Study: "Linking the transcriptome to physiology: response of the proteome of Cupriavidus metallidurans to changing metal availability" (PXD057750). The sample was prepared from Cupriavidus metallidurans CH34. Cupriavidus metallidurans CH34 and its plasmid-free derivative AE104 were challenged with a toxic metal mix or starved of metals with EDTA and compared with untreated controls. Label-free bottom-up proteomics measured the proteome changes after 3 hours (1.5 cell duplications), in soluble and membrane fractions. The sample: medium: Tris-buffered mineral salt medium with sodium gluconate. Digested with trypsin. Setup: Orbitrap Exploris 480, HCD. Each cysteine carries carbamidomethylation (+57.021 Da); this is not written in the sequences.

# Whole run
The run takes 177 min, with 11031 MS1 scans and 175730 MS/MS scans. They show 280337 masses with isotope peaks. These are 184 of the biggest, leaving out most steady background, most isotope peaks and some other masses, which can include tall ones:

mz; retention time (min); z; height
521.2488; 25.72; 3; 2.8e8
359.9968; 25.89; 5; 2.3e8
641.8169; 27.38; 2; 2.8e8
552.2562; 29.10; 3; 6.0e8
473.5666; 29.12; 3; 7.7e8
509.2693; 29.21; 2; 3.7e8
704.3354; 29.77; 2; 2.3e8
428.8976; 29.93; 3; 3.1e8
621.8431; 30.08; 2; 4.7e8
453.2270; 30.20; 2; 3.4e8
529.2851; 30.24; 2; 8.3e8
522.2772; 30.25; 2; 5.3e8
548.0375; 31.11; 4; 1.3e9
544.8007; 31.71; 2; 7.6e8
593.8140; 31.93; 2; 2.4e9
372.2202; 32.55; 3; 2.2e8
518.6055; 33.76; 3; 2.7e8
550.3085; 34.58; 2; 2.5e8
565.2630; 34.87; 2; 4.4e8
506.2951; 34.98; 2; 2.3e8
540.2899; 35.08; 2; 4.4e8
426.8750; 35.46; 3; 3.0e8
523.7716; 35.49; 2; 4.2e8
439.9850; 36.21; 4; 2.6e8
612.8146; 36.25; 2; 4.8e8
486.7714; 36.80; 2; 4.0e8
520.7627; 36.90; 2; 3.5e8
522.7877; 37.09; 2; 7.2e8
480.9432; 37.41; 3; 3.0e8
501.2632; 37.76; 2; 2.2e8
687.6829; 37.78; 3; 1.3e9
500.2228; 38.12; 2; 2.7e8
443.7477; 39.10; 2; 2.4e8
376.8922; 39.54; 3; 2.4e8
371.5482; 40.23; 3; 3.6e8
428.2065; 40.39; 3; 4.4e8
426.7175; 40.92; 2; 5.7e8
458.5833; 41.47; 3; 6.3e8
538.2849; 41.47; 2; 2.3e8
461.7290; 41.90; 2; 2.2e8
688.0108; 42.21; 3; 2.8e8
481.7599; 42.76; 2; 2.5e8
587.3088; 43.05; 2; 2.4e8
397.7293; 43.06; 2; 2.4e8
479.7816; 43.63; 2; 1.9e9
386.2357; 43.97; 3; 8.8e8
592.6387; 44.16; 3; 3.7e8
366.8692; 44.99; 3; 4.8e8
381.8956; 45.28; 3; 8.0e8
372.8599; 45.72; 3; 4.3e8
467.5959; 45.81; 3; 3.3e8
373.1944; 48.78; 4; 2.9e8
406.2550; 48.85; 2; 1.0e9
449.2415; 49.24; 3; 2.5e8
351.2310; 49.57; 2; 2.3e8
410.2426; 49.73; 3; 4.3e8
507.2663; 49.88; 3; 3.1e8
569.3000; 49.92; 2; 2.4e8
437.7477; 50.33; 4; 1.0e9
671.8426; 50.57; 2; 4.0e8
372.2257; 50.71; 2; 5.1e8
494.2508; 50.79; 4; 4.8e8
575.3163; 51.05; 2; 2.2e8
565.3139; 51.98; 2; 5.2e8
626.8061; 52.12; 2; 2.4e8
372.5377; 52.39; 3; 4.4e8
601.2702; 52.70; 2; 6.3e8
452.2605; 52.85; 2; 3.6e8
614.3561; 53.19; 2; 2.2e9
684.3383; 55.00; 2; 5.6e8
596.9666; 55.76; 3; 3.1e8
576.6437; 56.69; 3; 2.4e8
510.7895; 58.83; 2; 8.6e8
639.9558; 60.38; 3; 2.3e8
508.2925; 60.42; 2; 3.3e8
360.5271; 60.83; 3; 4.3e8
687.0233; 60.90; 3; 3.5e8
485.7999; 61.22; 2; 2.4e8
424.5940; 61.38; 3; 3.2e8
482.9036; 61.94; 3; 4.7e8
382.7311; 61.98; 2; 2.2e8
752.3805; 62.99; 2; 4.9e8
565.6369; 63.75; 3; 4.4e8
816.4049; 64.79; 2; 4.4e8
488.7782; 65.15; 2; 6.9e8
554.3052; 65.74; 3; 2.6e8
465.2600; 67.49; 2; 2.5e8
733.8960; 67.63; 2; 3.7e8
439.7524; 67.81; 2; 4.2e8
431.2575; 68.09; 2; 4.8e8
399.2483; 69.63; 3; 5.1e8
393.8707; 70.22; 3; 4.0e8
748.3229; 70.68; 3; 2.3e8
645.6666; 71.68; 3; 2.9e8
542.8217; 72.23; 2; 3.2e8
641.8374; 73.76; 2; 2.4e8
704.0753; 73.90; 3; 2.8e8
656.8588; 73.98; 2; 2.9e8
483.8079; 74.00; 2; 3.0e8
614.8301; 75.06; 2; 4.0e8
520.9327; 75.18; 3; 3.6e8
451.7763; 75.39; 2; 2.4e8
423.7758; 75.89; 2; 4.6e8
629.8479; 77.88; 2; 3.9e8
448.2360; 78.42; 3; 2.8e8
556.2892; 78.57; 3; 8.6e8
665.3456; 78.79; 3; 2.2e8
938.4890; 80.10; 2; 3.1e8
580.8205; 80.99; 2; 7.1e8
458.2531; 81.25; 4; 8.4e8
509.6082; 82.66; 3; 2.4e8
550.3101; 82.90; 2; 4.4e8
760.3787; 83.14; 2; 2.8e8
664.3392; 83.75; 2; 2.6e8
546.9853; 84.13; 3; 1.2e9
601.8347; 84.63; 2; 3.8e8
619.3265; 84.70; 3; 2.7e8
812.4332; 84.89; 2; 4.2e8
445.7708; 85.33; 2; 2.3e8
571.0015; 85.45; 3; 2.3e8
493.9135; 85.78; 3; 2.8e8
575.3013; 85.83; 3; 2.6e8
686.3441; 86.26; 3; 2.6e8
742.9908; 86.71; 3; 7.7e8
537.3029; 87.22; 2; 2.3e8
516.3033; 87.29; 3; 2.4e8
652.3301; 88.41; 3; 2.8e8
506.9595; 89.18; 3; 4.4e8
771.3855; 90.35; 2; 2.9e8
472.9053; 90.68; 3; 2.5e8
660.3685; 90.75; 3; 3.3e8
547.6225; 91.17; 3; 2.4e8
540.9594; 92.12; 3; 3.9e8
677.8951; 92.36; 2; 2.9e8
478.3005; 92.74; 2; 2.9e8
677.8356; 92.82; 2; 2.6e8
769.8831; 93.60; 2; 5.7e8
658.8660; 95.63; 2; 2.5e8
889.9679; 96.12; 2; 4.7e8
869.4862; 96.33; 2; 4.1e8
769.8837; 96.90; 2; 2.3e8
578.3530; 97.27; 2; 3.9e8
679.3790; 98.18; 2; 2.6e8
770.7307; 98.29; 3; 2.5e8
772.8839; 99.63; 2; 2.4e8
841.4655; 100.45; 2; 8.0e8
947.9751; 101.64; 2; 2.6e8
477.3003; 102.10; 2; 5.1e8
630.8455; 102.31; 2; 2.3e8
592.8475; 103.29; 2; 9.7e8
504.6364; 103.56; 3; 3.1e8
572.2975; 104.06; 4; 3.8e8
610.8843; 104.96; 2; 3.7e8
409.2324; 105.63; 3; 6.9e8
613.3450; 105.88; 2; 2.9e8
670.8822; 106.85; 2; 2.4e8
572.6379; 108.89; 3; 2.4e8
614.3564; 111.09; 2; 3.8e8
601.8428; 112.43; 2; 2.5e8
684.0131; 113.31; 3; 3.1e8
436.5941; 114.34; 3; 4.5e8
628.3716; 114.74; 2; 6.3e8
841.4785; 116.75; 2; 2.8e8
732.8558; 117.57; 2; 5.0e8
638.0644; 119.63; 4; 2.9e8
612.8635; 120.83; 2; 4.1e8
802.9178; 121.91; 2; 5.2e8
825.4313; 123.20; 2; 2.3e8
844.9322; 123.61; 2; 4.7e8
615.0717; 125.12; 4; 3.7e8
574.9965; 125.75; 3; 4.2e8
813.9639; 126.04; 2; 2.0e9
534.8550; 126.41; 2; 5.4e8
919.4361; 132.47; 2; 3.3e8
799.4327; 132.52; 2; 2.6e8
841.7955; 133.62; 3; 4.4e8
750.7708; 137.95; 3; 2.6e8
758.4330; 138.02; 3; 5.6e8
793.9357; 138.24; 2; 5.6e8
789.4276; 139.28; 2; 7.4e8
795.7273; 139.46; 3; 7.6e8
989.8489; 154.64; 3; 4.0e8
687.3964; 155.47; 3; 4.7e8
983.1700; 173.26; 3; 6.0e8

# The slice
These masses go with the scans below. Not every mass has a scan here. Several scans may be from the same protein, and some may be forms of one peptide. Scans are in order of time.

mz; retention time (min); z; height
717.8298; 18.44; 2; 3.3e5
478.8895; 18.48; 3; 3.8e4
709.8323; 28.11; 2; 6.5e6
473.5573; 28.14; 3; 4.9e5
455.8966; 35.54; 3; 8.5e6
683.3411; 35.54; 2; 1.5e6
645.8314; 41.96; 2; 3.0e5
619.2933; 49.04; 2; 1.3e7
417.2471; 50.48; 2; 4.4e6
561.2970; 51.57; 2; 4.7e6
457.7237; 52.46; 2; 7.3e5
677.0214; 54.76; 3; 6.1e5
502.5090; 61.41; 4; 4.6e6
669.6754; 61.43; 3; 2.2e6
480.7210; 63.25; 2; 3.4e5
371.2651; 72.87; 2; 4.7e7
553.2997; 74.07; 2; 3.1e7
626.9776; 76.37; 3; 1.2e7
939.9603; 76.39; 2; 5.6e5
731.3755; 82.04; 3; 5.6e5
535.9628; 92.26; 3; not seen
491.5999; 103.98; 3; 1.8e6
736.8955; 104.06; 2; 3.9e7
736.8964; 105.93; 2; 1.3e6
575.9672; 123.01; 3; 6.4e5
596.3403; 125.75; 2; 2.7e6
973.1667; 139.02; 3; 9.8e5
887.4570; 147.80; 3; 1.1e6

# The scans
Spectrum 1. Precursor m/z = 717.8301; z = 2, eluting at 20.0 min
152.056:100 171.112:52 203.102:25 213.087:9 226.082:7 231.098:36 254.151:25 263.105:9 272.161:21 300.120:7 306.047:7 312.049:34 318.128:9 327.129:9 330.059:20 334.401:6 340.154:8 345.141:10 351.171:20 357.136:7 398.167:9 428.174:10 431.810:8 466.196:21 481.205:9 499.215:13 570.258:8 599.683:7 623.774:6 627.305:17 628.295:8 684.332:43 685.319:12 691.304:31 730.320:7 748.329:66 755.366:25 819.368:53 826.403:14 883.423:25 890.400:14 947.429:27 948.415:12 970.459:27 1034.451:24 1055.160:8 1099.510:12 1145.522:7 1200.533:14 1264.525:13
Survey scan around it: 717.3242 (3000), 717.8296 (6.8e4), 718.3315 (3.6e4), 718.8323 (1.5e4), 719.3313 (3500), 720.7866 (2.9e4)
Proposed peptide: AVTESGAAGPQDM[+15.9949]GK
Chance of being right: 99%
Source protein: GatB/YqeY domain-containing protein (Rmet_2608, Q1LK41)
Annotation:
| m/z | ion |
|---|---|
| 748.329 | y7 |
| 819.368 | y8 |
| 171.112 | b2 |
| 684.332 | y7-64 |
| 691.304 | y6 |
| 970.459 | y11-64 |
| 947.429 | y10 |
| 755.366 | y8-64 |
| 883.423 | y10-64 |
| 254.151 | b3-18 |
| 1034.451 | y11 |
| 466.196 | y4 |
| 272.161 | b3 |
| 351.171 | y3 |
| 627.305 | y6-64 |
| 890.400 | y9 |
| 826.403 | y9-64 |
| 1264.525 | y13 |
| 345.141 | int. ESGA |
| 318.128 | int. TES |
| 398.167 | int. GPQD |
| 300.120 | int. TES-18 |
| 730.320 | y7-18 |
| 623.774 | y13-18^2 |

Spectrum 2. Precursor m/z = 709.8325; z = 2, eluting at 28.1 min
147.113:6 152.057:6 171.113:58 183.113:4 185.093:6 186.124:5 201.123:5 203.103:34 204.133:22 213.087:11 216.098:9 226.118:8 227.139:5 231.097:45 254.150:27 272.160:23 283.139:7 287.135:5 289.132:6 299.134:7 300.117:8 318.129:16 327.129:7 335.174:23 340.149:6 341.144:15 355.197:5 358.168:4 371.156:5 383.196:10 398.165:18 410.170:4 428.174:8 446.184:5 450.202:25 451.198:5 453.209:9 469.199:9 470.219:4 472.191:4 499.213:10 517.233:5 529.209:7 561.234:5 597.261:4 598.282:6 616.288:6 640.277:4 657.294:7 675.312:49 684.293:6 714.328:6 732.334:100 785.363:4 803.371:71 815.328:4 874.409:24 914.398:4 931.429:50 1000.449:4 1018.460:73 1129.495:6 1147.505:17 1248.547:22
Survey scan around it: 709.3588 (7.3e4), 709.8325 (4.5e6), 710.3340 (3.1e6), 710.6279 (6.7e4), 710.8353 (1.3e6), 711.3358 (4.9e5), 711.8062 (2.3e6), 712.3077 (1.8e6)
Compared with scan 1, the neutral mass is about 16.00 Da lighter. The peaks in common include scan 1's b2 and b3. Moved by the same mass: that scan's y3 to 335.174, y4 to 450.202, y6 to 675.312, y7 to 732.334, y8 to 803.371.
Proposed peptide: AVTESGAAGPQDMGK
Chance of being right: 99%
Source protein: GatB/YqeY domain-containing protein (Rmet_2608, Q1LK41)
Annotation:
| m/z | ion |
|---|---|
| 732.334 | y7 |
| 1018.460 | y11 |
| 803.371 | y8 |
| 171.113 | b2 |
| 931.429 | y10 |
| 675.312 | y6 |
| 231.097 | int. TE |
| 203.103 | int. TE-28 |
| 254.150 | b3-18 |
| 450.202 | y4 |
| 874.409 | y9 |
| 335.174 | y3 |
| 272.160 | b3 |
| 1248.547 | y13 |
| 204.133 | y2 |
| 398.165 | int. GPQD |
| 1147.505 | y12 |
| 318.129 | int. TES |
| 341.144 | int. PQD |
| 213.087 | int. TE-18 |
| 383.196 | b4-18 |
| 216.098 | int. SGA |
| 300.117 | int. TES-18 |
| 226.118 | int. PQ |
| 283.139 | int. GPQ |
| 529.209 | int. PQDMG |
| 1129.495 | y12-18 |
| 714.328 | y7-18 |
| 598.282 | b7-18 |
| 147.113 | y1 |
| 616.288 | b7 |
| 287.135 | int. SGAA |
| 186.124 | y2-18 |
| 561.234 | y5-17 |
| 201.123 | int. VT |
| 183.113 | int. VT-18 |
| 914.398 | y10-17 |
| 785.363 | y8-18 |
| 1000.449 | y11-18 |
| 470.219 | b5-18 |

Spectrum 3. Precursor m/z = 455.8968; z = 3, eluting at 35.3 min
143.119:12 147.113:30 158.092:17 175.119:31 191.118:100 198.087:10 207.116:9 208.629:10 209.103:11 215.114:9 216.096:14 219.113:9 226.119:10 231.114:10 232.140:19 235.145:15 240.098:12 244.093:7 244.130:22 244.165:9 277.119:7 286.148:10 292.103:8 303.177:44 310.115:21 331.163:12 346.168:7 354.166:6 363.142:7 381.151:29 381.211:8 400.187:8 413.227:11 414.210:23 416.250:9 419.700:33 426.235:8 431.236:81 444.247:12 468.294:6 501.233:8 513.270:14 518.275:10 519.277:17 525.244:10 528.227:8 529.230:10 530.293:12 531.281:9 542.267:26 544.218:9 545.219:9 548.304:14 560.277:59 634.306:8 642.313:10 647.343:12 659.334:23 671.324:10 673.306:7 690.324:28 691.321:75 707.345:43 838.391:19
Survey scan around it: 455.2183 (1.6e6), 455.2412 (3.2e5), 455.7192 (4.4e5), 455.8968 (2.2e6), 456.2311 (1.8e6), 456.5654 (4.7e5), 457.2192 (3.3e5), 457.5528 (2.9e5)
Proposed peptide: KDSISQFEQAGR
Chance of being right: 99%
Source protein: GatB/YqeY domain-containing protein (Rmet_2608, Q1LK41)
Annotation:
| m/z | ion |
|---|---|
| 431.236 | y4 |
| 560.277 | y5 |
| 303.177 | y3 |
| 707.345 | y6 |
| 175.119 | y1 |
| 690.324 | y6-17 |
| 542.267 | y5-18 |
| 659.334 | b6 |
| 414.210 | y4-17 |
| 244.130 | b2 |
| 232.140 | y2 |
| 158.092 | y1-17 |
| 513.270 | b5-18 |
| 216.096 | int. SQ |
| 331.163 | b3 |
| 444.247 | b4 |
| 413.227 | y4-18 |
| 226.119 | b2-18 |
| 286.148 | y3-17 |
| 198.087 | int. SQ-18 |
| 642.313 | b6-17 |
| 215.114 | y2-17 |
| 531.281 | b5 |
| 416.250 | a4 |
| 426.235 | b4-18 |
| 277.119 | int. FE |

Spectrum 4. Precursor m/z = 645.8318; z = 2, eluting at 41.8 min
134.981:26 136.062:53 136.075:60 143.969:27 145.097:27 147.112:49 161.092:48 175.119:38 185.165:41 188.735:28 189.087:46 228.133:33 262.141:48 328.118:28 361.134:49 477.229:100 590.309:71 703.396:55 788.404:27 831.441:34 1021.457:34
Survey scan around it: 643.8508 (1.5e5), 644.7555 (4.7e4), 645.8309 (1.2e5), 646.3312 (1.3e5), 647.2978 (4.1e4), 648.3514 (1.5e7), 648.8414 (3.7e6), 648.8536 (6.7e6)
Proposed peptide: TSGDVQILSQDK
Chance of being right: 99%
Source protein: Glycoside-hydrolase family GH114 TIM-barrel domain-containing protein (pelA, Q1LFQ4)
Annotation:
| m/z | ion |
|---|---|
| 477.229 | y4 |
| 590.309 | y5 |
| 703.396 | y6 |
| 147.112 | y1 |
| 361.134 | b4 |
| 161.092 | a2 |
| 262.141 | y2 |
| 189.087 | b2 |
| 228.133 | int. VQ |

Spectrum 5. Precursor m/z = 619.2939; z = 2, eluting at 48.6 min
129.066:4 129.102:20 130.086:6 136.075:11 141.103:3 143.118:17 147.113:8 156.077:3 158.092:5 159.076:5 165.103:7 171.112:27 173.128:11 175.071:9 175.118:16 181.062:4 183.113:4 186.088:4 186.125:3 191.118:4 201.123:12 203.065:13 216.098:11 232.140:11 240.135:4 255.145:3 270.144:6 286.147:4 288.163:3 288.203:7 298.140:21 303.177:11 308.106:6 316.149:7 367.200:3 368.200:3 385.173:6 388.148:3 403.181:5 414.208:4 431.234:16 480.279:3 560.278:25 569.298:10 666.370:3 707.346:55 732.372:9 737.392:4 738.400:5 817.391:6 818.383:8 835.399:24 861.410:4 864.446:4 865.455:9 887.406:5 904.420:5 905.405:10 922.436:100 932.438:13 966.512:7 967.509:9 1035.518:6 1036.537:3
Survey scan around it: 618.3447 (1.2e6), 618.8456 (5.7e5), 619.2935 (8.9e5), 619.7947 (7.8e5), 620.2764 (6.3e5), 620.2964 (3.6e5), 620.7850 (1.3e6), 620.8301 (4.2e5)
Compared with scan 3, the neutral mass is about 128.10 Da lighter. Shared peaks include scan 3's y1, y2, y3, y4, y5 and y6. Shifted by that mass: scan 3's b3 to 203.065 (b2 here), b4 to 316.149 (b3 here), b5 to 403.181 (b4 here).
Proposed peptide: DSISQFEQAGR
Chance of being right: 99%
Source protein: GatB/YqeY domain-containing protein (Rmet_2608, Q1LK41)
Annotation:
| m/z | ion |
|---|---|
| 922.436 | y8 |
| 707.346 | y6 |
| 560.278 | y5 |
| 835.399 | y7 |
| 298.140 | b3-18 |
| 175.118 | y1 |
| 431.234 | y4 |
| 203.065 | b2 |
| 201.123 | int. SI |
| 173.128 | int. SI-28 |
| 216.098 | int. SQ |
| 232.140 | y2 |
| 303.177 | y3 |
| 905.405 | y8-17 |
| 175.071 | a2 |
| 818.383 | y7-17 |
| 316.149 | b3 |
| 817.391 | y7-18 |
| 385.173 | b4-18 |
| 1035.518 | y9 |
| 904.420 | y8-18 |
| 403.181 | b4 |
| 158.092 | y1-17 |
| 286.147 | y3-17 |
| 183.113 | int. SI-18 |
| 414.208 | y4-17 |
| 129.066 | int. AG |

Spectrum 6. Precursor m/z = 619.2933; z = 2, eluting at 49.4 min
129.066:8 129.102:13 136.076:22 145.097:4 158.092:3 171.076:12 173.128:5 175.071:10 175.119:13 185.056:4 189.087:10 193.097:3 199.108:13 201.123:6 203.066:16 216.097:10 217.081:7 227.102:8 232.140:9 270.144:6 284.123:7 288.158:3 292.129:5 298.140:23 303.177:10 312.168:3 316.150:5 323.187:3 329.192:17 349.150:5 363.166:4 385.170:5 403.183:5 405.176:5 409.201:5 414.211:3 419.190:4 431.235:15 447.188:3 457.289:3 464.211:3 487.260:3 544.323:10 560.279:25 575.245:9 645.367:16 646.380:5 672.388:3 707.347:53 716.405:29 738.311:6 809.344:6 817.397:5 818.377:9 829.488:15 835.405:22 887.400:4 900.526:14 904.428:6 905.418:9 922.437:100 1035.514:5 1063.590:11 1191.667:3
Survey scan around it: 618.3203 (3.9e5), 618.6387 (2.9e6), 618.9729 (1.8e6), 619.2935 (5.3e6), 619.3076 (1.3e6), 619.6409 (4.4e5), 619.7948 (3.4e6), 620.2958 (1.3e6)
Same precursor as scan 5. Recurring here: scan 5's y2, y3, y4, y5, y6, y7, y8 and y9.
Proposed peptide: DSISQFEQAGR
Chance of being right: 99%
Source protein: GatB/YqeY domain-containing protein (Rmet_2608, Q1LK41)
Annotation:
| m/z | ion |
|---|---|
| 922.437 | y8 |
| 707.347 | y6 |
| 560.279 | y5 |
| 298.140 | b3-18 |
| 835.405 | y7 |
| 203.066 | b2 |
| 431.235 | y4 |
| 175.119 | y1 |
| 303.177 | y3 |
| 216.097 | int. SQ |
| 175.071 | a2 |
| 232.140 | y2 |
| 818.377 | y7-17 |
| 905.418 | y8-17 |
| 129.066 | int. AG |
| 201.123 | int. SI |
| 904.428 | y8-18 |
| 1035.514 | y9 |
| 316.150 | b3 |
| 409.201 | y7-18^2 |
| 173.128 | int. SI-28 |
| 385.170 | b4-18 |
| 405.176 | int. QFE |
| 403.183 | b4 |
| 817.397 | y7-18 |
| 185.056 | b2-18 |
| 363.166 | int. SQF |
| 288.158 | a3 |
| 414.211 | y4-17 |
| 158.092 | y1-17 |
Likely interfering peptide: TDPEGYQYAIATSKPGR, charge 3, m/z 618.64; its peaks: b2 217.081, y3 329.192, y4 457.289, y5 544.323, y6 645.367, y7 716.405, y8 829.488, y9 900.526, y10 1063.590

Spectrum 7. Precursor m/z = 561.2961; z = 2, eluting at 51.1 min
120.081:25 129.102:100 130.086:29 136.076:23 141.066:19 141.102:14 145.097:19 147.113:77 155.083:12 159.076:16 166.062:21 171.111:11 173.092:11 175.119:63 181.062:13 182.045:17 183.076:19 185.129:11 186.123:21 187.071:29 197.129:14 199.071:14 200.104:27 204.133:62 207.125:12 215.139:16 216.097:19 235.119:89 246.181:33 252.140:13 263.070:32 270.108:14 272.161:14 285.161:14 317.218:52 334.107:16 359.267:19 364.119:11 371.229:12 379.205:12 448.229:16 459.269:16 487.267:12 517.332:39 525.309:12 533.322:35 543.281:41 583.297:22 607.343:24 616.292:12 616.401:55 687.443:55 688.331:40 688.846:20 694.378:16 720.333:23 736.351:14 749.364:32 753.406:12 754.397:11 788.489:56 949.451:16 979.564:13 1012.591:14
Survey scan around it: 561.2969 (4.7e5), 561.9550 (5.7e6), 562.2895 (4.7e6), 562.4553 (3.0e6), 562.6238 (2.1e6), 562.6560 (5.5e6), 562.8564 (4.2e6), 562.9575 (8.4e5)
Proposed peptide: ADM[+15.9949]TAVSALVK
Chance of being right: 99%
Source protein: GatB/YqeY domain-containing protein (Rmet_2608, Q1LK41)
Annotation:
| m/z | ion |
|---|---|
| 129.102 | y1-18 |
| 147.113 | y1 |
| 788.489 | y8 |
| 616.401 | y6 |
| 687.443 | y7 |
| 517.332 | y5 |
| 246.181 | y2 |
| 187.071 | b2 |
| 130.086 | y1-17 |
| 359.267 | y3 |
| 334.107 | b3 |
| 159.076 | a2 |
| 270.108 | b3-64 |
| 272.161 | int. TAV |
| 371.229 | int. VSAL |
| 364.119 | int. DM[+15.9949]T |

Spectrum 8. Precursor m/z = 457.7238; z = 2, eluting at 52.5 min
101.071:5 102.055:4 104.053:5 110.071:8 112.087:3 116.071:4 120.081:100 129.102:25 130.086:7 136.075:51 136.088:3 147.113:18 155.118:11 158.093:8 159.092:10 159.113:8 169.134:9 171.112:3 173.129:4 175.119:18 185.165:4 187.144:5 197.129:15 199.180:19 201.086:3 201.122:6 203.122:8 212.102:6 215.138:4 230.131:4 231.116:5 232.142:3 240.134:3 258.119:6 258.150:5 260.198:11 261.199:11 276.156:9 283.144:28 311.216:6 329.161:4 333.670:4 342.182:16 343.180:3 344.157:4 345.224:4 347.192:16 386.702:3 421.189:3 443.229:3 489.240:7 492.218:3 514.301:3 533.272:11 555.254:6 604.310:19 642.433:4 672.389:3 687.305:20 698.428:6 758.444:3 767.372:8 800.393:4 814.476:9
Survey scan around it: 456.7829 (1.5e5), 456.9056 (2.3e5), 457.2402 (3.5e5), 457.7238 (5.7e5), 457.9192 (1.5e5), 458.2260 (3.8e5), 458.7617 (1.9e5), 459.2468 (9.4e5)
Proposed peptide: FYAWAEK
Chance of being right: 99%
Source protein: Glycoside-hydrolase family GH114 TIM-barrel domain-containing protein (pelA, Q1LFQ4)
Annotation:
| m/z | ion |
|---|---|
| 120.081 | immonium F |
| 136.075 | immonium Y |
| 283.144 | a2 |
| 129.102 | y1-18 |
| 604.310 | y5 |
| 147.113 | y1 |
| 347.192 | y3 |
| 533.272 | y4 |
| 159.092 | immonium W |
| 276.156 | y2 |
| 767.372 | y6 |
| 130.086 | y1-17 |
| 329.161 | int. AWA |
| 102.055 | immonium E |
| 201.086 | int. AE |
| 421.189 | int. YAW |

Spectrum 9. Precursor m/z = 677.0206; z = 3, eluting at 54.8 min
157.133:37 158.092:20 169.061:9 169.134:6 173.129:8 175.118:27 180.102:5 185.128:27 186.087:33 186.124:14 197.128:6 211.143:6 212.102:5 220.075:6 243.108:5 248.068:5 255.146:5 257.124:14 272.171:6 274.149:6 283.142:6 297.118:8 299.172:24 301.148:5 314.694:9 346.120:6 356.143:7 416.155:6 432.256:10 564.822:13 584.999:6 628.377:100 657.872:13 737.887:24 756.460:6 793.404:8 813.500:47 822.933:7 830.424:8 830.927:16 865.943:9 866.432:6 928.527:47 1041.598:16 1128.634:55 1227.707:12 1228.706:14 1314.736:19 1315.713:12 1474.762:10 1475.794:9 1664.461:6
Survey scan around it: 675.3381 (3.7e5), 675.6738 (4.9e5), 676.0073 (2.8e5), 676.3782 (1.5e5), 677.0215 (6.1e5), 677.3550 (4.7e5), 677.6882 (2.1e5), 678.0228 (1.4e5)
Proposed peptide: LANAGQCSVSIDGKPVTGVR
Chance of being right: 99%
Source protein: Glycoside-hydrolase family GH114 TIM-barrel domain-containing protein (pelA, Q1LFQ4)
Annotation:
| m/z | ion |
|---|---|
| 628.377 | y6 |
| 1128.634 | y11 |
| 928.527 | y9 |
| 813.500 | y8 |
| 157.133 | a2 |
| 186.087 | int. AN |
| 185.128 | b2 |
| 175.118 | y1 |
| 299.172 | b3 |
| 737.887 | y14^2 |
| 158.092 | y1-17 |
| 1314.736 | y13 |
| 1041.598 | y10 |
| 1228.706 | y12+i |
| 257.124 | int. ANA |
| 186.124 | int. GK |
| 657.872 | y13^2 |
| 564.822 | y11^2 |
| 1227.707 | y12 |
| 1474.762 | y14 |
| 432.256 | y4 |
| 865.943 | y17^2 |
| 314.694 | y6^2 |
| 793.404 | y15-17^2 |
| 830.424 | y16^2 |
| 346.120 | int. GQC |
| 220.075 | int. CS-28 |
| 197.128 | int. PV |
| 169.134 | int. PV-28 |
| 248.068 | int. CS |
| 243.108 | int. NAG |
| 301.148 | int. DGK |

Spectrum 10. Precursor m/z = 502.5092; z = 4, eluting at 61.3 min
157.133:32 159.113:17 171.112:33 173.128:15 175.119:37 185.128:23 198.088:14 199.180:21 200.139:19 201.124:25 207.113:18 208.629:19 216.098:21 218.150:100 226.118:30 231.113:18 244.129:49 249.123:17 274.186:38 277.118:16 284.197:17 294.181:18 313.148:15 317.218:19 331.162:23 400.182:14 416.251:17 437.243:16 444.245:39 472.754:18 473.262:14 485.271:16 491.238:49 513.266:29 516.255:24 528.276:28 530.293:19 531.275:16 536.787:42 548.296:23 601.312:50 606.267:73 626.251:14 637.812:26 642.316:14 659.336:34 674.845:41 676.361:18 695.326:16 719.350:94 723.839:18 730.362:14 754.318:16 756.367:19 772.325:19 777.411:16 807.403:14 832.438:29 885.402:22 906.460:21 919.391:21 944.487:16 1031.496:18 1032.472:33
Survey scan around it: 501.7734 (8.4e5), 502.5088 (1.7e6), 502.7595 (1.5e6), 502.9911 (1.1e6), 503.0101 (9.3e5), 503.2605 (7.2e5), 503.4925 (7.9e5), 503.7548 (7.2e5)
Compared with scan 3, this peptide measures about 641.34 Da heavier. Shared peaks include that scan's b2, b3, b4, b5 and b6.
Proposed peptide: KDSISQFEQAGRDDLVAK
Chance of being right: 99%
Source protein: GatB/YqeY domain-containing protein (Rmet_2608, Q1LK41)
Annotation:
| m/z | ion |
|---|---|
| 218.150 | y2 |
| 601.312 | y11^2 |
| 244.129 | b2 |
| 536.787 | y10^2 |
| 674.845 | y12^2 |
| 444.245 | b4 |
| 659.336 | b6 |
| 226.118 | b2-18 |
| 513.266 | b5-18 |
| 528.276 | y10-17^2 |
| 201.124 | y2-17 |
| 331.162 | b3 |
| 200.139 | y2-18 |
| 317.218 | y3 |
| 159.113 | y3^2 |
| 284.197 | int. LVA |
| 416.251 | a4 |
| 531.275 | b5 |
| 437.243 | y8^2 |
| 313.148 | b3-18 |
| 730.362 | y13-17^2 |

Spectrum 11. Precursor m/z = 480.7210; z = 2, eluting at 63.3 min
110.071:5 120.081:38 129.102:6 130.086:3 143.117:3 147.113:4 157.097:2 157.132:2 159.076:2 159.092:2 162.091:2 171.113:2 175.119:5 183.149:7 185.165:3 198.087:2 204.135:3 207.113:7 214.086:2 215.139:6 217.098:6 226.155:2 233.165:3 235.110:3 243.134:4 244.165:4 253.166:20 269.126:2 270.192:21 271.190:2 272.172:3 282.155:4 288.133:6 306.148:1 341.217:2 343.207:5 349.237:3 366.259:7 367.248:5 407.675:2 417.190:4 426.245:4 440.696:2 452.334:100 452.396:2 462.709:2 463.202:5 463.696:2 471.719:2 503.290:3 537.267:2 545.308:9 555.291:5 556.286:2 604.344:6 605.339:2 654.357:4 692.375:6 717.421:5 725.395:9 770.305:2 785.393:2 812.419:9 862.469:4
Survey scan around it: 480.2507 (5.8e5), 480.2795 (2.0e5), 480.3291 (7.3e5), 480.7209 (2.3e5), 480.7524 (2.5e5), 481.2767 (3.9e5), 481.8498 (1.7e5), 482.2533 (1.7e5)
Proposed peptide: unknown

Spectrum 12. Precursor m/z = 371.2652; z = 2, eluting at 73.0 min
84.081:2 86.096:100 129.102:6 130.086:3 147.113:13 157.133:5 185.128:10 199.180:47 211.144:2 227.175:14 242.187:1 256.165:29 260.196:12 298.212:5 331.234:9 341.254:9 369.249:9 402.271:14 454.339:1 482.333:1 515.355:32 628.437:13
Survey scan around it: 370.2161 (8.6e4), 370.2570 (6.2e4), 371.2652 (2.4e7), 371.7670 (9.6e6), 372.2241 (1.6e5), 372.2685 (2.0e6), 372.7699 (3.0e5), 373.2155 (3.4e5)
Proposed peptide: LLLAAIK
Chance of being right: 95%
Source protein: GatB/YqeY domain-containing protein (Rmet_2608, Q1LK41)
Annotation:
| m/z | ion |
|---|---|
| 86.096 | immonium L/I |
| 199.180 | a2 |
| 515.355 | y5 |
| 256.165 | int. LAA |
| 402.271 | y4 |
| 227.175 | b2 |
| 628.437 | y6 |
| 147.113 | y1 |
| 260.196 | y2 |
| 185.128 | int. LA |
| 369.249 | int. LLAA |
| 331.234 | y3 |
| 129.102 | y1-18 |
| 157.133 | int. LA-28 |
| 298.212 | int. LLA |
| 130.086 | y1-17 |
| 84.081 | immonium K-17 |
| 242.187 | y2-18 |
| 454.339 | a5 |
| 482.333 | b5 |

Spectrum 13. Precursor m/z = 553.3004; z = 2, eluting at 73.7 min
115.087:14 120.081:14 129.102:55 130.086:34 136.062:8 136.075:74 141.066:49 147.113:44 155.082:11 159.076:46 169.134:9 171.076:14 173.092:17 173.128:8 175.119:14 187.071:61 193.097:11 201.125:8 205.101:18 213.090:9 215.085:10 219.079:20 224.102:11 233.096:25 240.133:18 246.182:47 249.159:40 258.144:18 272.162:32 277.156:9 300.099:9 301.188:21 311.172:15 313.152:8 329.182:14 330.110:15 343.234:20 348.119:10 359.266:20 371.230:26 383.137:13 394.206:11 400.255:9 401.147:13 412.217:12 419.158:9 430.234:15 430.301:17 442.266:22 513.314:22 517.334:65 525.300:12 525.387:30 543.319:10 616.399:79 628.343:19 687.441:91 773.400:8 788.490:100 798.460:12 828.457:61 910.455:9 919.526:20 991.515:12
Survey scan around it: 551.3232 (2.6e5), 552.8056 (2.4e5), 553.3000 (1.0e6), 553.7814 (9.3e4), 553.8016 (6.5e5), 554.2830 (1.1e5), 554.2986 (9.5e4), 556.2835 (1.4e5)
Relative to scan 7, the neutral mass is about 15.99 Da lighter. The peaks in common include scan 7's b2, y1, y2, y3, y5, y6, y7 and y8.
Proposed peptide: ADMTAVSALVK
Chance of being right: 99%
Source protein: GatB/YqeY domain-containing protein (Rmet_2608, Q1LK41)
Annotation:
| m/z | ion |
|---|---|
| 788.490 | y8 |
| 687.441 | y7 |
| 616.399 | y6 |
| 517.334 | y5 |
| 187.071 | b2 |
| 129.102 | y1-18 |
| 246.182 | y2 |
| 159.076 | a2 |
| 147.113 | y1 |
| 130.086 | y1-17 |
| 272.162 | int. TAV |
| 371.230 | int. VSAL |
| 233.096 | int. MT |
| 919.526 | y9 |
| 359.266 | y3 |
| 258.144 | int. AVS |
| 205.101 | int. MT-28 |
| 240.133 | int. AVS-18 |
| 173.092 | int. TA |
| 430.301 | y4 |
| 330.110 | int. DMT-18 |
| 329.182 | int. AVSA |
| 401.147 | b4-18 |
| 155.082 | int. TA-18 |
| 215.085 | int. MT-18 |
| 348.119 | int. DMT |
| 300.099 | b3-18 |
| 419.158 | b4 |

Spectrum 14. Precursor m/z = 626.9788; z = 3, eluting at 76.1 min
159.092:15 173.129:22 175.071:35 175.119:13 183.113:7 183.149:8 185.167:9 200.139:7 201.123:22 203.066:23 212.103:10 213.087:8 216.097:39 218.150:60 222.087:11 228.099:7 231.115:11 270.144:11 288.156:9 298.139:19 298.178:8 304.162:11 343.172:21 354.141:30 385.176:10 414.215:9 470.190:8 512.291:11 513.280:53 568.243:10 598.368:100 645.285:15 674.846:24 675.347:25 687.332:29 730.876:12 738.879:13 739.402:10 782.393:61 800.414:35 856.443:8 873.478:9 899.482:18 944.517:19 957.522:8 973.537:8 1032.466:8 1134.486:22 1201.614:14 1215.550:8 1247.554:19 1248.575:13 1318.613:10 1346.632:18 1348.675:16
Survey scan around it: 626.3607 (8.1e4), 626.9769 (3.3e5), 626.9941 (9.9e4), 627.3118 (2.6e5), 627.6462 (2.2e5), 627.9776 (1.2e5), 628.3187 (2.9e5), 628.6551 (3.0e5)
Relative to scan 10, this peptide measures about 128.09 Da lighter. Recurring here: scan 10's y2 and y12^2. Moved by the same mass: that scan's b3 to 203.066 (b2 here).
Proposed peptide: DSISQFEQAGRDDLVAK
Chance of being right: 99%
Source protein: GatB/YqeY domain-containing protein (Rmet_2608, Q1LK41)
Annotation:
| m/z | ion |
|---|---|
| 782.393 | y14^2 |
| 218.150 | y2 |
| 175.071 | a2 |
| 675.347 | y12^2+i |
| 674.846 | y12^2 |
| 203.066 | b2 |
| 201.123 | y2-17 |
| 298.139 | b3-18 |
| 944.517 | y9 |
| 1348.675 | y12 |
| 1201.614 | y11 |
| 738.879 | y13^2 |
| 385.176 | b4-18 |
| 288.156 | a3 |
| 873.478 | y8 |
| 856.443 | y8-17 |
| 200.139 | y2-18 |

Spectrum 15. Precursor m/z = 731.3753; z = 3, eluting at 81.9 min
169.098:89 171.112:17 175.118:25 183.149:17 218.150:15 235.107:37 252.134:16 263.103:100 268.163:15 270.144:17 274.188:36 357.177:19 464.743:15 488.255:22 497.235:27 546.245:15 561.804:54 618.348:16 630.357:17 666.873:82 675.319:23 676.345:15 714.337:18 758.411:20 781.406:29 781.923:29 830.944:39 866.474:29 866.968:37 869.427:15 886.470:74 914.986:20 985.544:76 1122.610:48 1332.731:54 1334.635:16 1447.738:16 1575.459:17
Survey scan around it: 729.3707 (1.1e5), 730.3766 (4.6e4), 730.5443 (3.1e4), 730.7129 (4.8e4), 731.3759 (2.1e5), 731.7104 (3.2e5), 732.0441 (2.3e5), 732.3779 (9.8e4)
Proposed peptide: FDTPAVNDPIHVQQQVEVR
Chance of being right: 99%
Source protein: Glycoside-hydrolase family GH114 TIM-barrel domain-containing protein (pelA, Q1LFQ4)
Annotation:
| m/z | ion |
|---|---|
| 263.103 | b2 |
| 169.098 | int. PA |
| 666.873 | y11^2 |
| 985.544 | y8 |
| 886.470 | y7 |
| 1332.731 | y11 |
| 561.804 | y9^2 |
| 1122.610 | y9 |
| 830.944 | y14^2 |
| 866.968 | y15^2+i |
| 235.107 | a2 |
| 274.188 | y2 |
| 866.474 | y15^2 |
| 781.406 | y13^2 |
| 497.235 | int. PAVND |
| 175.118 | y1 |
| 914.986 | y16^2 |
| 758.411 | y6 |
| 357.177 | int. QVE |
| 270.144 | int. TPA |
| 630.357 | y5 |
| 171.112 | int. AV |
| 1447.738 | y12 |
| 618.348 | y10^2 |
| 252.134 | int. TPA-18 |

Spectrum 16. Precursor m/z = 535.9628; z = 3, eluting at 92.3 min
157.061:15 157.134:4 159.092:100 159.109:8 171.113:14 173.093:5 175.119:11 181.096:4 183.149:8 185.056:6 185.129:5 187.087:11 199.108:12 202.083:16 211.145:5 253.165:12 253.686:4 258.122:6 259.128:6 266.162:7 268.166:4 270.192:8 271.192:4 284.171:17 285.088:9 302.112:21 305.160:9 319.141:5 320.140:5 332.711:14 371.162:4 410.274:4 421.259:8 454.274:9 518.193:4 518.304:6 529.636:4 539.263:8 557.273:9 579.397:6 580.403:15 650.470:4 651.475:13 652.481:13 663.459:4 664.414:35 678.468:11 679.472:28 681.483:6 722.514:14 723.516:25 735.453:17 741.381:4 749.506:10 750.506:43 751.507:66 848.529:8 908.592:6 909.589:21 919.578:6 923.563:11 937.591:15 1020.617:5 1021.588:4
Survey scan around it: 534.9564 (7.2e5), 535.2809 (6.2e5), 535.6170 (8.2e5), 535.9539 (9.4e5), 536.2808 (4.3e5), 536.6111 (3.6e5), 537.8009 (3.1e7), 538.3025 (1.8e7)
Proposed peptide: SNPTWTAIAPLGIHK
Chance of being right: 99%
Source protein: Glycoside-hydrolase family GH114 TIM-barrel domain-containing protein (pelA, Q1LFQ4)
Annotation:
| m/z | ion |
|---|---|
| 159.092 | immonium W |
| 664.414 | y6 |
| 284.171 | y2 |
| 735.453 | y7 |
| 202.083 | b2 |
| 332.711 | y6^2 |
| 454.274 | y4 |
| 557.273 | int. PTWTA |
| 848.529 | y8 |
| 266.162 | y2-18 |
| 919.578 | y9 |
| 185.056 | b2-17 |
| 1020.617 | y10 |
| 268.166 | int. PLG |

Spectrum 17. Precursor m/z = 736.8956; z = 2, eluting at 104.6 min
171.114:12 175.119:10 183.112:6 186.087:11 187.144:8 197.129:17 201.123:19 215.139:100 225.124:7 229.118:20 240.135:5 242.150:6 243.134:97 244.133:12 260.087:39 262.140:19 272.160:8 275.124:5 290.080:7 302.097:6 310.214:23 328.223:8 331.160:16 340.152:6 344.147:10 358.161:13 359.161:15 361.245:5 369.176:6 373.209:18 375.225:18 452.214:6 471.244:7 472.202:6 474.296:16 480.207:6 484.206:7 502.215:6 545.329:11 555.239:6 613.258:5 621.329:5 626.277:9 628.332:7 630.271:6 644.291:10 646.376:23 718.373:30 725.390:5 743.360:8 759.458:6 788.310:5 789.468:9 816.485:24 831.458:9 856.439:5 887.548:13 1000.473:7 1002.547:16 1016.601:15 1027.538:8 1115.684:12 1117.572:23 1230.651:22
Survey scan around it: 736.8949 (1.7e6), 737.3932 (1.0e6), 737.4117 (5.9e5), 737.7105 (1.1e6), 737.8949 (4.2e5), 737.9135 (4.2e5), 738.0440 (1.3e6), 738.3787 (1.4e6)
Proposed peptide: IELDDAGITAVIDK
Chance of being right: 99%
Source protein: GatB/YqeY domain-containing protein (Rmet_2608, Q1LK41)
Annotation:
| m/z | ion |
|---|---|
| 215.139 | a2 |
| 243.134 | b2 |
| 816.485 | y8 |
| 646.376 | y6 |
| 1117.572 | y11 |
| 1230.651 | y12 |
| 229.118 | int. LD |
| 201.123 | int. LD-28 |
| 262.140 | y2 |
| 375.225 | y3 |
| 474.296 | y4 |
| 1002.547 | y10 |
| 358.161 | int. ELD |
| 171.114 | int. GI |
| 545.329 | y5 |
| 344.147 | int. LDD |
| 272.160 | int. GIT |
| 328.223 | a3 |
| 225.124 | b2-18 |
| 471.244 | b4 |
| 242.150 | int. AGI |
| 340.152 | int. ELD-18 |
| 302.097 | int. DDA |
| 759.458 | y7 |
Likely interfering peptide: SGDVVNLDITVITK, charge 2, m/z 737.41; its peaks: b3 260.087, y3 361.245, y7 789.468, y9 1016.601

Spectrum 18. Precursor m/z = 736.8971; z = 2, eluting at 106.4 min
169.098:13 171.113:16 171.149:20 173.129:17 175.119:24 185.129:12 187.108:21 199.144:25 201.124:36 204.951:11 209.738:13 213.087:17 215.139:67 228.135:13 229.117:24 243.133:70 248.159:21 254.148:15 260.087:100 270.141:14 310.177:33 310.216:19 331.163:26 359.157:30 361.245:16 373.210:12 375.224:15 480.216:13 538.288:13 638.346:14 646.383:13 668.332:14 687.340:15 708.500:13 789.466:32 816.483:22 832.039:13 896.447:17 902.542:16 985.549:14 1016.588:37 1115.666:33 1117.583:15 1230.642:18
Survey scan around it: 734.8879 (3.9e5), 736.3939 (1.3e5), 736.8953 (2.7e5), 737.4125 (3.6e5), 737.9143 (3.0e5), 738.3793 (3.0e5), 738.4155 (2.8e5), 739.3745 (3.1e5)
Same precursor as scan 17, but 2 min later. Shared peaks include that scan's b2, y3, y6, y8, y11 and y12.
Proposed peptide: IELDDAGITAVIDK
Chance of being right: 90%
Source protein: GatB/YqeY domain-containing protein (Rmet_2608, Q1LK41)
Annotation:
| m/z | ion |
|---|---|
| 243.133 | b2 |
| 215.139 | a2 |
| 816.483 | y8 |
| 1230.642 | y12 |
| 1117.583 | y11 |
| 375.224 | y3 |
| 646.383 | y6 |
Likely interfering peptide: SGDVVNLDITVITK, charge 2, m/z 737.41; its peaks: y2 248.159, b3 260.087, b4 359.157, y3 361.245, y10 1115.666

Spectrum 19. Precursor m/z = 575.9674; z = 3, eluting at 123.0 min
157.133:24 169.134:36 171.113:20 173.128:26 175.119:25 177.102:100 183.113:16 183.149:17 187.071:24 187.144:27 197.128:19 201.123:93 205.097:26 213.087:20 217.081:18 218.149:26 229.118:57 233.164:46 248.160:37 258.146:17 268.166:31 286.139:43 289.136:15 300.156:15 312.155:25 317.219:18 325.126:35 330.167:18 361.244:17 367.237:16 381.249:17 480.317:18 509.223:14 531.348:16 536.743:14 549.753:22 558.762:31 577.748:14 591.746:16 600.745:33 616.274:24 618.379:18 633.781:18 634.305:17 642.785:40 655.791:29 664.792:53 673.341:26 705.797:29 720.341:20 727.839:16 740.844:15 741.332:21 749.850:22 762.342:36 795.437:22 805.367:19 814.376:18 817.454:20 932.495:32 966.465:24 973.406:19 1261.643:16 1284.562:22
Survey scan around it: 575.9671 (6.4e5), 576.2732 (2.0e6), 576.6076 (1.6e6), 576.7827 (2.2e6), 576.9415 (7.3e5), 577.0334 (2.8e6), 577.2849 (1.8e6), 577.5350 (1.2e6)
Proposed peptide: GFFLDTLDSYHLVAK
Chance of being right: 60%
Alternatives: other (confidence 40%)
Source protein: Glycoside-hydrolase family GH114 TIM-barrel domain-containing protein (pelA, Q1LFQ4), if the peptide is right
Annotation:
| m/z | ion |
|---|---|
| 177.102 | a2 |
| 201.123 | y2-17 |
| 932.495 | y8 |
| 218.149 | y2 |
| 205.097 | b2 |
| 817.454 | y7 |
| 317.219 | y3 |
| 1261.643 | y11 |

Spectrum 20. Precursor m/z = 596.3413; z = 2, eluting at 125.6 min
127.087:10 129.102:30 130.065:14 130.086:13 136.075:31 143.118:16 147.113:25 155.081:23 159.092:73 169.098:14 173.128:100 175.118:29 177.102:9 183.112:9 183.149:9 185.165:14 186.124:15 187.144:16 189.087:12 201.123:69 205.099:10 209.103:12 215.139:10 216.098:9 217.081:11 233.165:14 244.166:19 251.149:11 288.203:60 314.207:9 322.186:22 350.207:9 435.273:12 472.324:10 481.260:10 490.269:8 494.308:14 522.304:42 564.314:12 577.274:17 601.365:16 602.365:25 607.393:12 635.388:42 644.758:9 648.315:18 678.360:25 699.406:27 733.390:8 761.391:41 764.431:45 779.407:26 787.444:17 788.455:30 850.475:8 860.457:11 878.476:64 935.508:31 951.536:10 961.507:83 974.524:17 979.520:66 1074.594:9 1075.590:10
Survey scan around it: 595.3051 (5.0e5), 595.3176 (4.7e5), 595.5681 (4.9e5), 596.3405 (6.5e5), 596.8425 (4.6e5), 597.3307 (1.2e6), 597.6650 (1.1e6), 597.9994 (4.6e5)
Proposed peptide: unidentified

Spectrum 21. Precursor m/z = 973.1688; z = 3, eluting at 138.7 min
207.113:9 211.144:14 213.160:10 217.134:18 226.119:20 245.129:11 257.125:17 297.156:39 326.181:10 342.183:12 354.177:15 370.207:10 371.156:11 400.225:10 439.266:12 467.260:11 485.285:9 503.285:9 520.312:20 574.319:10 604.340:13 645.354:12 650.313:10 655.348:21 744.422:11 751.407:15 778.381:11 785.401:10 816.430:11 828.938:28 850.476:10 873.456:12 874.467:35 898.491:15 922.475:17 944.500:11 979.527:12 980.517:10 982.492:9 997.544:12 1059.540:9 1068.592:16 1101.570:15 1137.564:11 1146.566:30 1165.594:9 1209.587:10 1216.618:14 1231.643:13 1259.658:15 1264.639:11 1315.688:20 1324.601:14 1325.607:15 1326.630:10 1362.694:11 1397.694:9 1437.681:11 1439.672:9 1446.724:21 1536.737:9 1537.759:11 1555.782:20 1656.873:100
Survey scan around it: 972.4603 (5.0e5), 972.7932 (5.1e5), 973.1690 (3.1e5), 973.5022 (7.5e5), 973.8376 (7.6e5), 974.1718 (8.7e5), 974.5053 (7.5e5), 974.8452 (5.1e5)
Proposed peptide: EKAELDVLVAYMPAQLSDAEVAAEVQK
Chance of being right: 99%
Source protein: GatB/YqeY domain-containing protein (Rmet_2608, Q1LK41)
Annotation:
| m/z | ion |
|---|---|
| 297.156 | int. PAQ |
| 1146.566 | y11 |
| 1555.782 | y15 |
| 1068.592 | b10 |
| 898.491 | b8 |
| 1259.658 | y12 |
| 1231.643 | b11 |
| 873.456 | y8 |
| 645.354 | y6 |
| 997.544 | b9 |
| 979.527 | b9-18 |
| 1537.759 | y15-18 |
| 744.422 | y7 |
| 944.500 | y9 |
| 1362.694 | b12 |
| 785.401 | b7 |
| 574.319 | y5 |
| 980.517 | b9-17 |
| 1165.594 | y22-17^2 |
| 1059.540 | y10 |
| 503.285 | y4 |

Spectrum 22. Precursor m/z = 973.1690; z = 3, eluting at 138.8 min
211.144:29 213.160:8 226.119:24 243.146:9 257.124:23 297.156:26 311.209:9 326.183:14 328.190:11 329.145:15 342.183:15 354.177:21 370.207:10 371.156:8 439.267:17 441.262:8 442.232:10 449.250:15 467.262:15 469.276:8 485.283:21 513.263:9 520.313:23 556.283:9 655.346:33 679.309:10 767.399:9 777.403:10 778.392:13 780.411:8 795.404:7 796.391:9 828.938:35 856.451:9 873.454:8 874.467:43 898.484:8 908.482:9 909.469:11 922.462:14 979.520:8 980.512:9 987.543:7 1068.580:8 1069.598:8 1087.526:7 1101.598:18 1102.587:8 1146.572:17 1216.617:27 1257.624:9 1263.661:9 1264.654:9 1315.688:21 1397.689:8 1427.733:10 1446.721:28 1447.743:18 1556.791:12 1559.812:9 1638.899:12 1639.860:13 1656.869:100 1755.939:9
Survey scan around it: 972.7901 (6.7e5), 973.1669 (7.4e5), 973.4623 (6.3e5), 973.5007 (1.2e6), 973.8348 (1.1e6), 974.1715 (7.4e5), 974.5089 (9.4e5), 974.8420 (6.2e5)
Same precursor as scan 21 and at about the same time. Recurring here: scan 21's b8, b10 and y8.
Proposed peptide: EKAELDVLVAYMPAQLSDAEVAAEVQK
Chance of being right: 60%
Alternatives: other (confidence 40%)
Source protein: GatB/YqeY domain-containing protein (Rmet_2608, Q1LK41), if the peptide is right
Annotation:
| m/z | ion |
|---|---|
| 778.392 | y15^2 |
| 980.512 | b9-17 |
| 979.520 | b9-18 |
| 1068.580 | b10 |
| 873.454 | y8 |
| 898.484 | b8 |
| 1087.526 | b20^2 |

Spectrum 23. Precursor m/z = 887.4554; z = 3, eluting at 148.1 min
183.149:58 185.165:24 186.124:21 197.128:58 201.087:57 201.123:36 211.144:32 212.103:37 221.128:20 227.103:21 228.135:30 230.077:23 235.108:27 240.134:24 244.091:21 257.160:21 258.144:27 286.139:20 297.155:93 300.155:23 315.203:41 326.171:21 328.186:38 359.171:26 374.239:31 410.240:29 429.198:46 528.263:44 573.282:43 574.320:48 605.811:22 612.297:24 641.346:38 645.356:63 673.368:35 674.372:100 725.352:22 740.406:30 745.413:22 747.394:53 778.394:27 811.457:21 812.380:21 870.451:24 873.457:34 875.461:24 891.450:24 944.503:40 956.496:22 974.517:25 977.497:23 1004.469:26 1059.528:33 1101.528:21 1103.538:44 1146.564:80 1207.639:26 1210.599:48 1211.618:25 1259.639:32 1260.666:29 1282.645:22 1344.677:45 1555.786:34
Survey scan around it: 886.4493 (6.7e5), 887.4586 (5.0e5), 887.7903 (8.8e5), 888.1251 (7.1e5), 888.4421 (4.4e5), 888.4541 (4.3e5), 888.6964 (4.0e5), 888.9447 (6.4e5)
Relative to scan 21, this peptide measures about 257.14 Da lighter. Recurring here: that scan's y5, y6, y8, y9, y10, y11, y12 and y15. Moved by the same mass: that scan's b7 to 528.263 (b5 here), b8 to 641.346 (b6 here), b9 to 740.406 (b7 here), b10 to 811.457 (b8 here), b11 to 974.517 (b9 here).
Proposed peptide: AELDVLVAYMPAQLSDAEVAAEVQK
Chance of being right: 99%
Source protein: GatB/YqeY domain-containing protein (Rmet_2608, Q1LK41)
Annotation:
| m/z | ion |
|---|---|
| 297.155 | int. PAQ |
| 1146.564 | y11 |
| 645.356 | y6 |
| 201.087 | b2 |
| 574.320 | y5 |
| 429.198 | b4 |
| 528.263 | b5 |
| 944.503 | y9 |
| 641.346 | b6 |
| 328.186 | int. LDV |
| 1555.786 | y15 |
| 873.457 | y8 |
| 1059.528 | y10 |
| 1259.639 | y12 |
| 374.239 | y3 |
| 740.406 | b7 |
| 410.240 | int. PAQL |
| 258.144 | y2-17 |
| 778.394 | y15^2 |
| 974.517 | b9 |
| 612.297 | int. PAQLSD |
| 300.155 | int. AEV |
| 956.496 | b9-18 |
| 257.160 | y2-18 |
| 811.457 | b8 |

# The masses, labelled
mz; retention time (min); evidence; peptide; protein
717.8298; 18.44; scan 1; AVTESGAAGPQDM[+15.9949]GK; GatB/YqeY domain-containing protein (Q1LK41)
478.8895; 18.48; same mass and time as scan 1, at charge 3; AVTESGAAGPQDM[+15.9949]GK; GatB/YqeY domain-containing protein (Q1LK41)
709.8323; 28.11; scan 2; AVTESGAAGPQDMGK; GatB/YqeY domain-containing protein (Q1LK41)
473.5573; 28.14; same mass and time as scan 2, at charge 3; AVTESGAAGPQDMGK; GatB/YqeY domain-containing protein (Q1LK41)
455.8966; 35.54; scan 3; KDSISQFEQAGR; GatB/YqeY domain-containing protein (Q1LK41)
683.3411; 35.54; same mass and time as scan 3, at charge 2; KDSISQFEQAGR; GatB/YqeY domain-containing protein (Q1LK41)
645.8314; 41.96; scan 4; TSGDVQILSQDK; pelA
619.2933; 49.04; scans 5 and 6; DSISQFEQAGR; GatB/YqeY domain-containing protein (Q1LK41)
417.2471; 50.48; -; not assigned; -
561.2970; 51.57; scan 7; ADM[+15.9949]TAVSALVK; GatB/YqeY domain-containing protein (Q1LK41)
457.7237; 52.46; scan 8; FYAWAEK; pelA
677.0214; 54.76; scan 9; LANAGQCSVSIDGKPVTGVR; pelA
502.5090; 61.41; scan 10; KDSISQFEQAGRDDLVAK; GatB/YqeY domain-containing protein (Q1LK41)
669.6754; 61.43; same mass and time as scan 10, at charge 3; KDSISQFEQAGRDDLVAK; GatB/YqeY domain-containing protein (Q1LK41)
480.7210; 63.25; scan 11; not assigned; -
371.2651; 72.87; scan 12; LLLAAIK; GatB/YqeY domain-containing protein (Q1LK41)
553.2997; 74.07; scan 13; ADMTAVSALVK; GatB/YqeY domain-containing protein (Q1LK41)
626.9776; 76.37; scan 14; DSISQFEQAGRDDLVAK; GatB/YqeY domain-containing protein (Q1LK41)
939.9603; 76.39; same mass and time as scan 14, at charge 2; DSISQFEQAGRDDLVAK; GatB/YqeY domain-containing protein (Q1LK41)
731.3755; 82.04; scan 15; FDTPAVNDPIHVQQQVEVR; pelA
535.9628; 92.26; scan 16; SNPTWTAIAPLGIHK; pelA
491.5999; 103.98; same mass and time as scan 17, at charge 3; IELDDAGITAVIDK; GatB/YqeY domain-containing protein (Q1LK41)
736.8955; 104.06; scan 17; IELDDAGITAVIDK; GatB/YqeY domain-containing protein (Q1LK41)
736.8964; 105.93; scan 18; IELDDAGITAVIDK; GatB/YqeY domain-containing protein (Q1LK41)
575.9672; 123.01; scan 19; GFFLDTLDSYHLVAK (uncertain); pelA, if the peptide is right
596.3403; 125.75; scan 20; not assigned; -
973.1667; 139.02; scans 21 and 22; EKAELDVLVAYMPAQLSDAEVAAEVQK; GatB/YqeY domain-containing protein (Q1LK41)
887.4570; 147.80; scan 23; AELDVLVAYMPAQLSDAEVAAEVQK; GatB/YqeY domain-containing protein (Q1LK41)

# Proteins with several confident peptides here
- Scans 1, 2, 3, 5, 6, 7, 10, 12, 13, 14, 17, 18, 21 and 23: 10 peptides of GatB/YqeY domain-containing protein (Rmet_2608, Q1LK41). These scans cover residues 28-34, 42-55, 61-120 and 133-143 of its 149 residues. Scan 22 may belong here too.
- Scans 4, 8, 9, 15 and 16: 5 peptides of Glycoside-hydrolase family GH114 TIM-barrel domain-containing protein (pelA, Q1LFQ4). These scans cover residues 359-365, 400-411, 685-699, 906-925 and 932-950 of its 953 residues. Scan 19 may belong here too.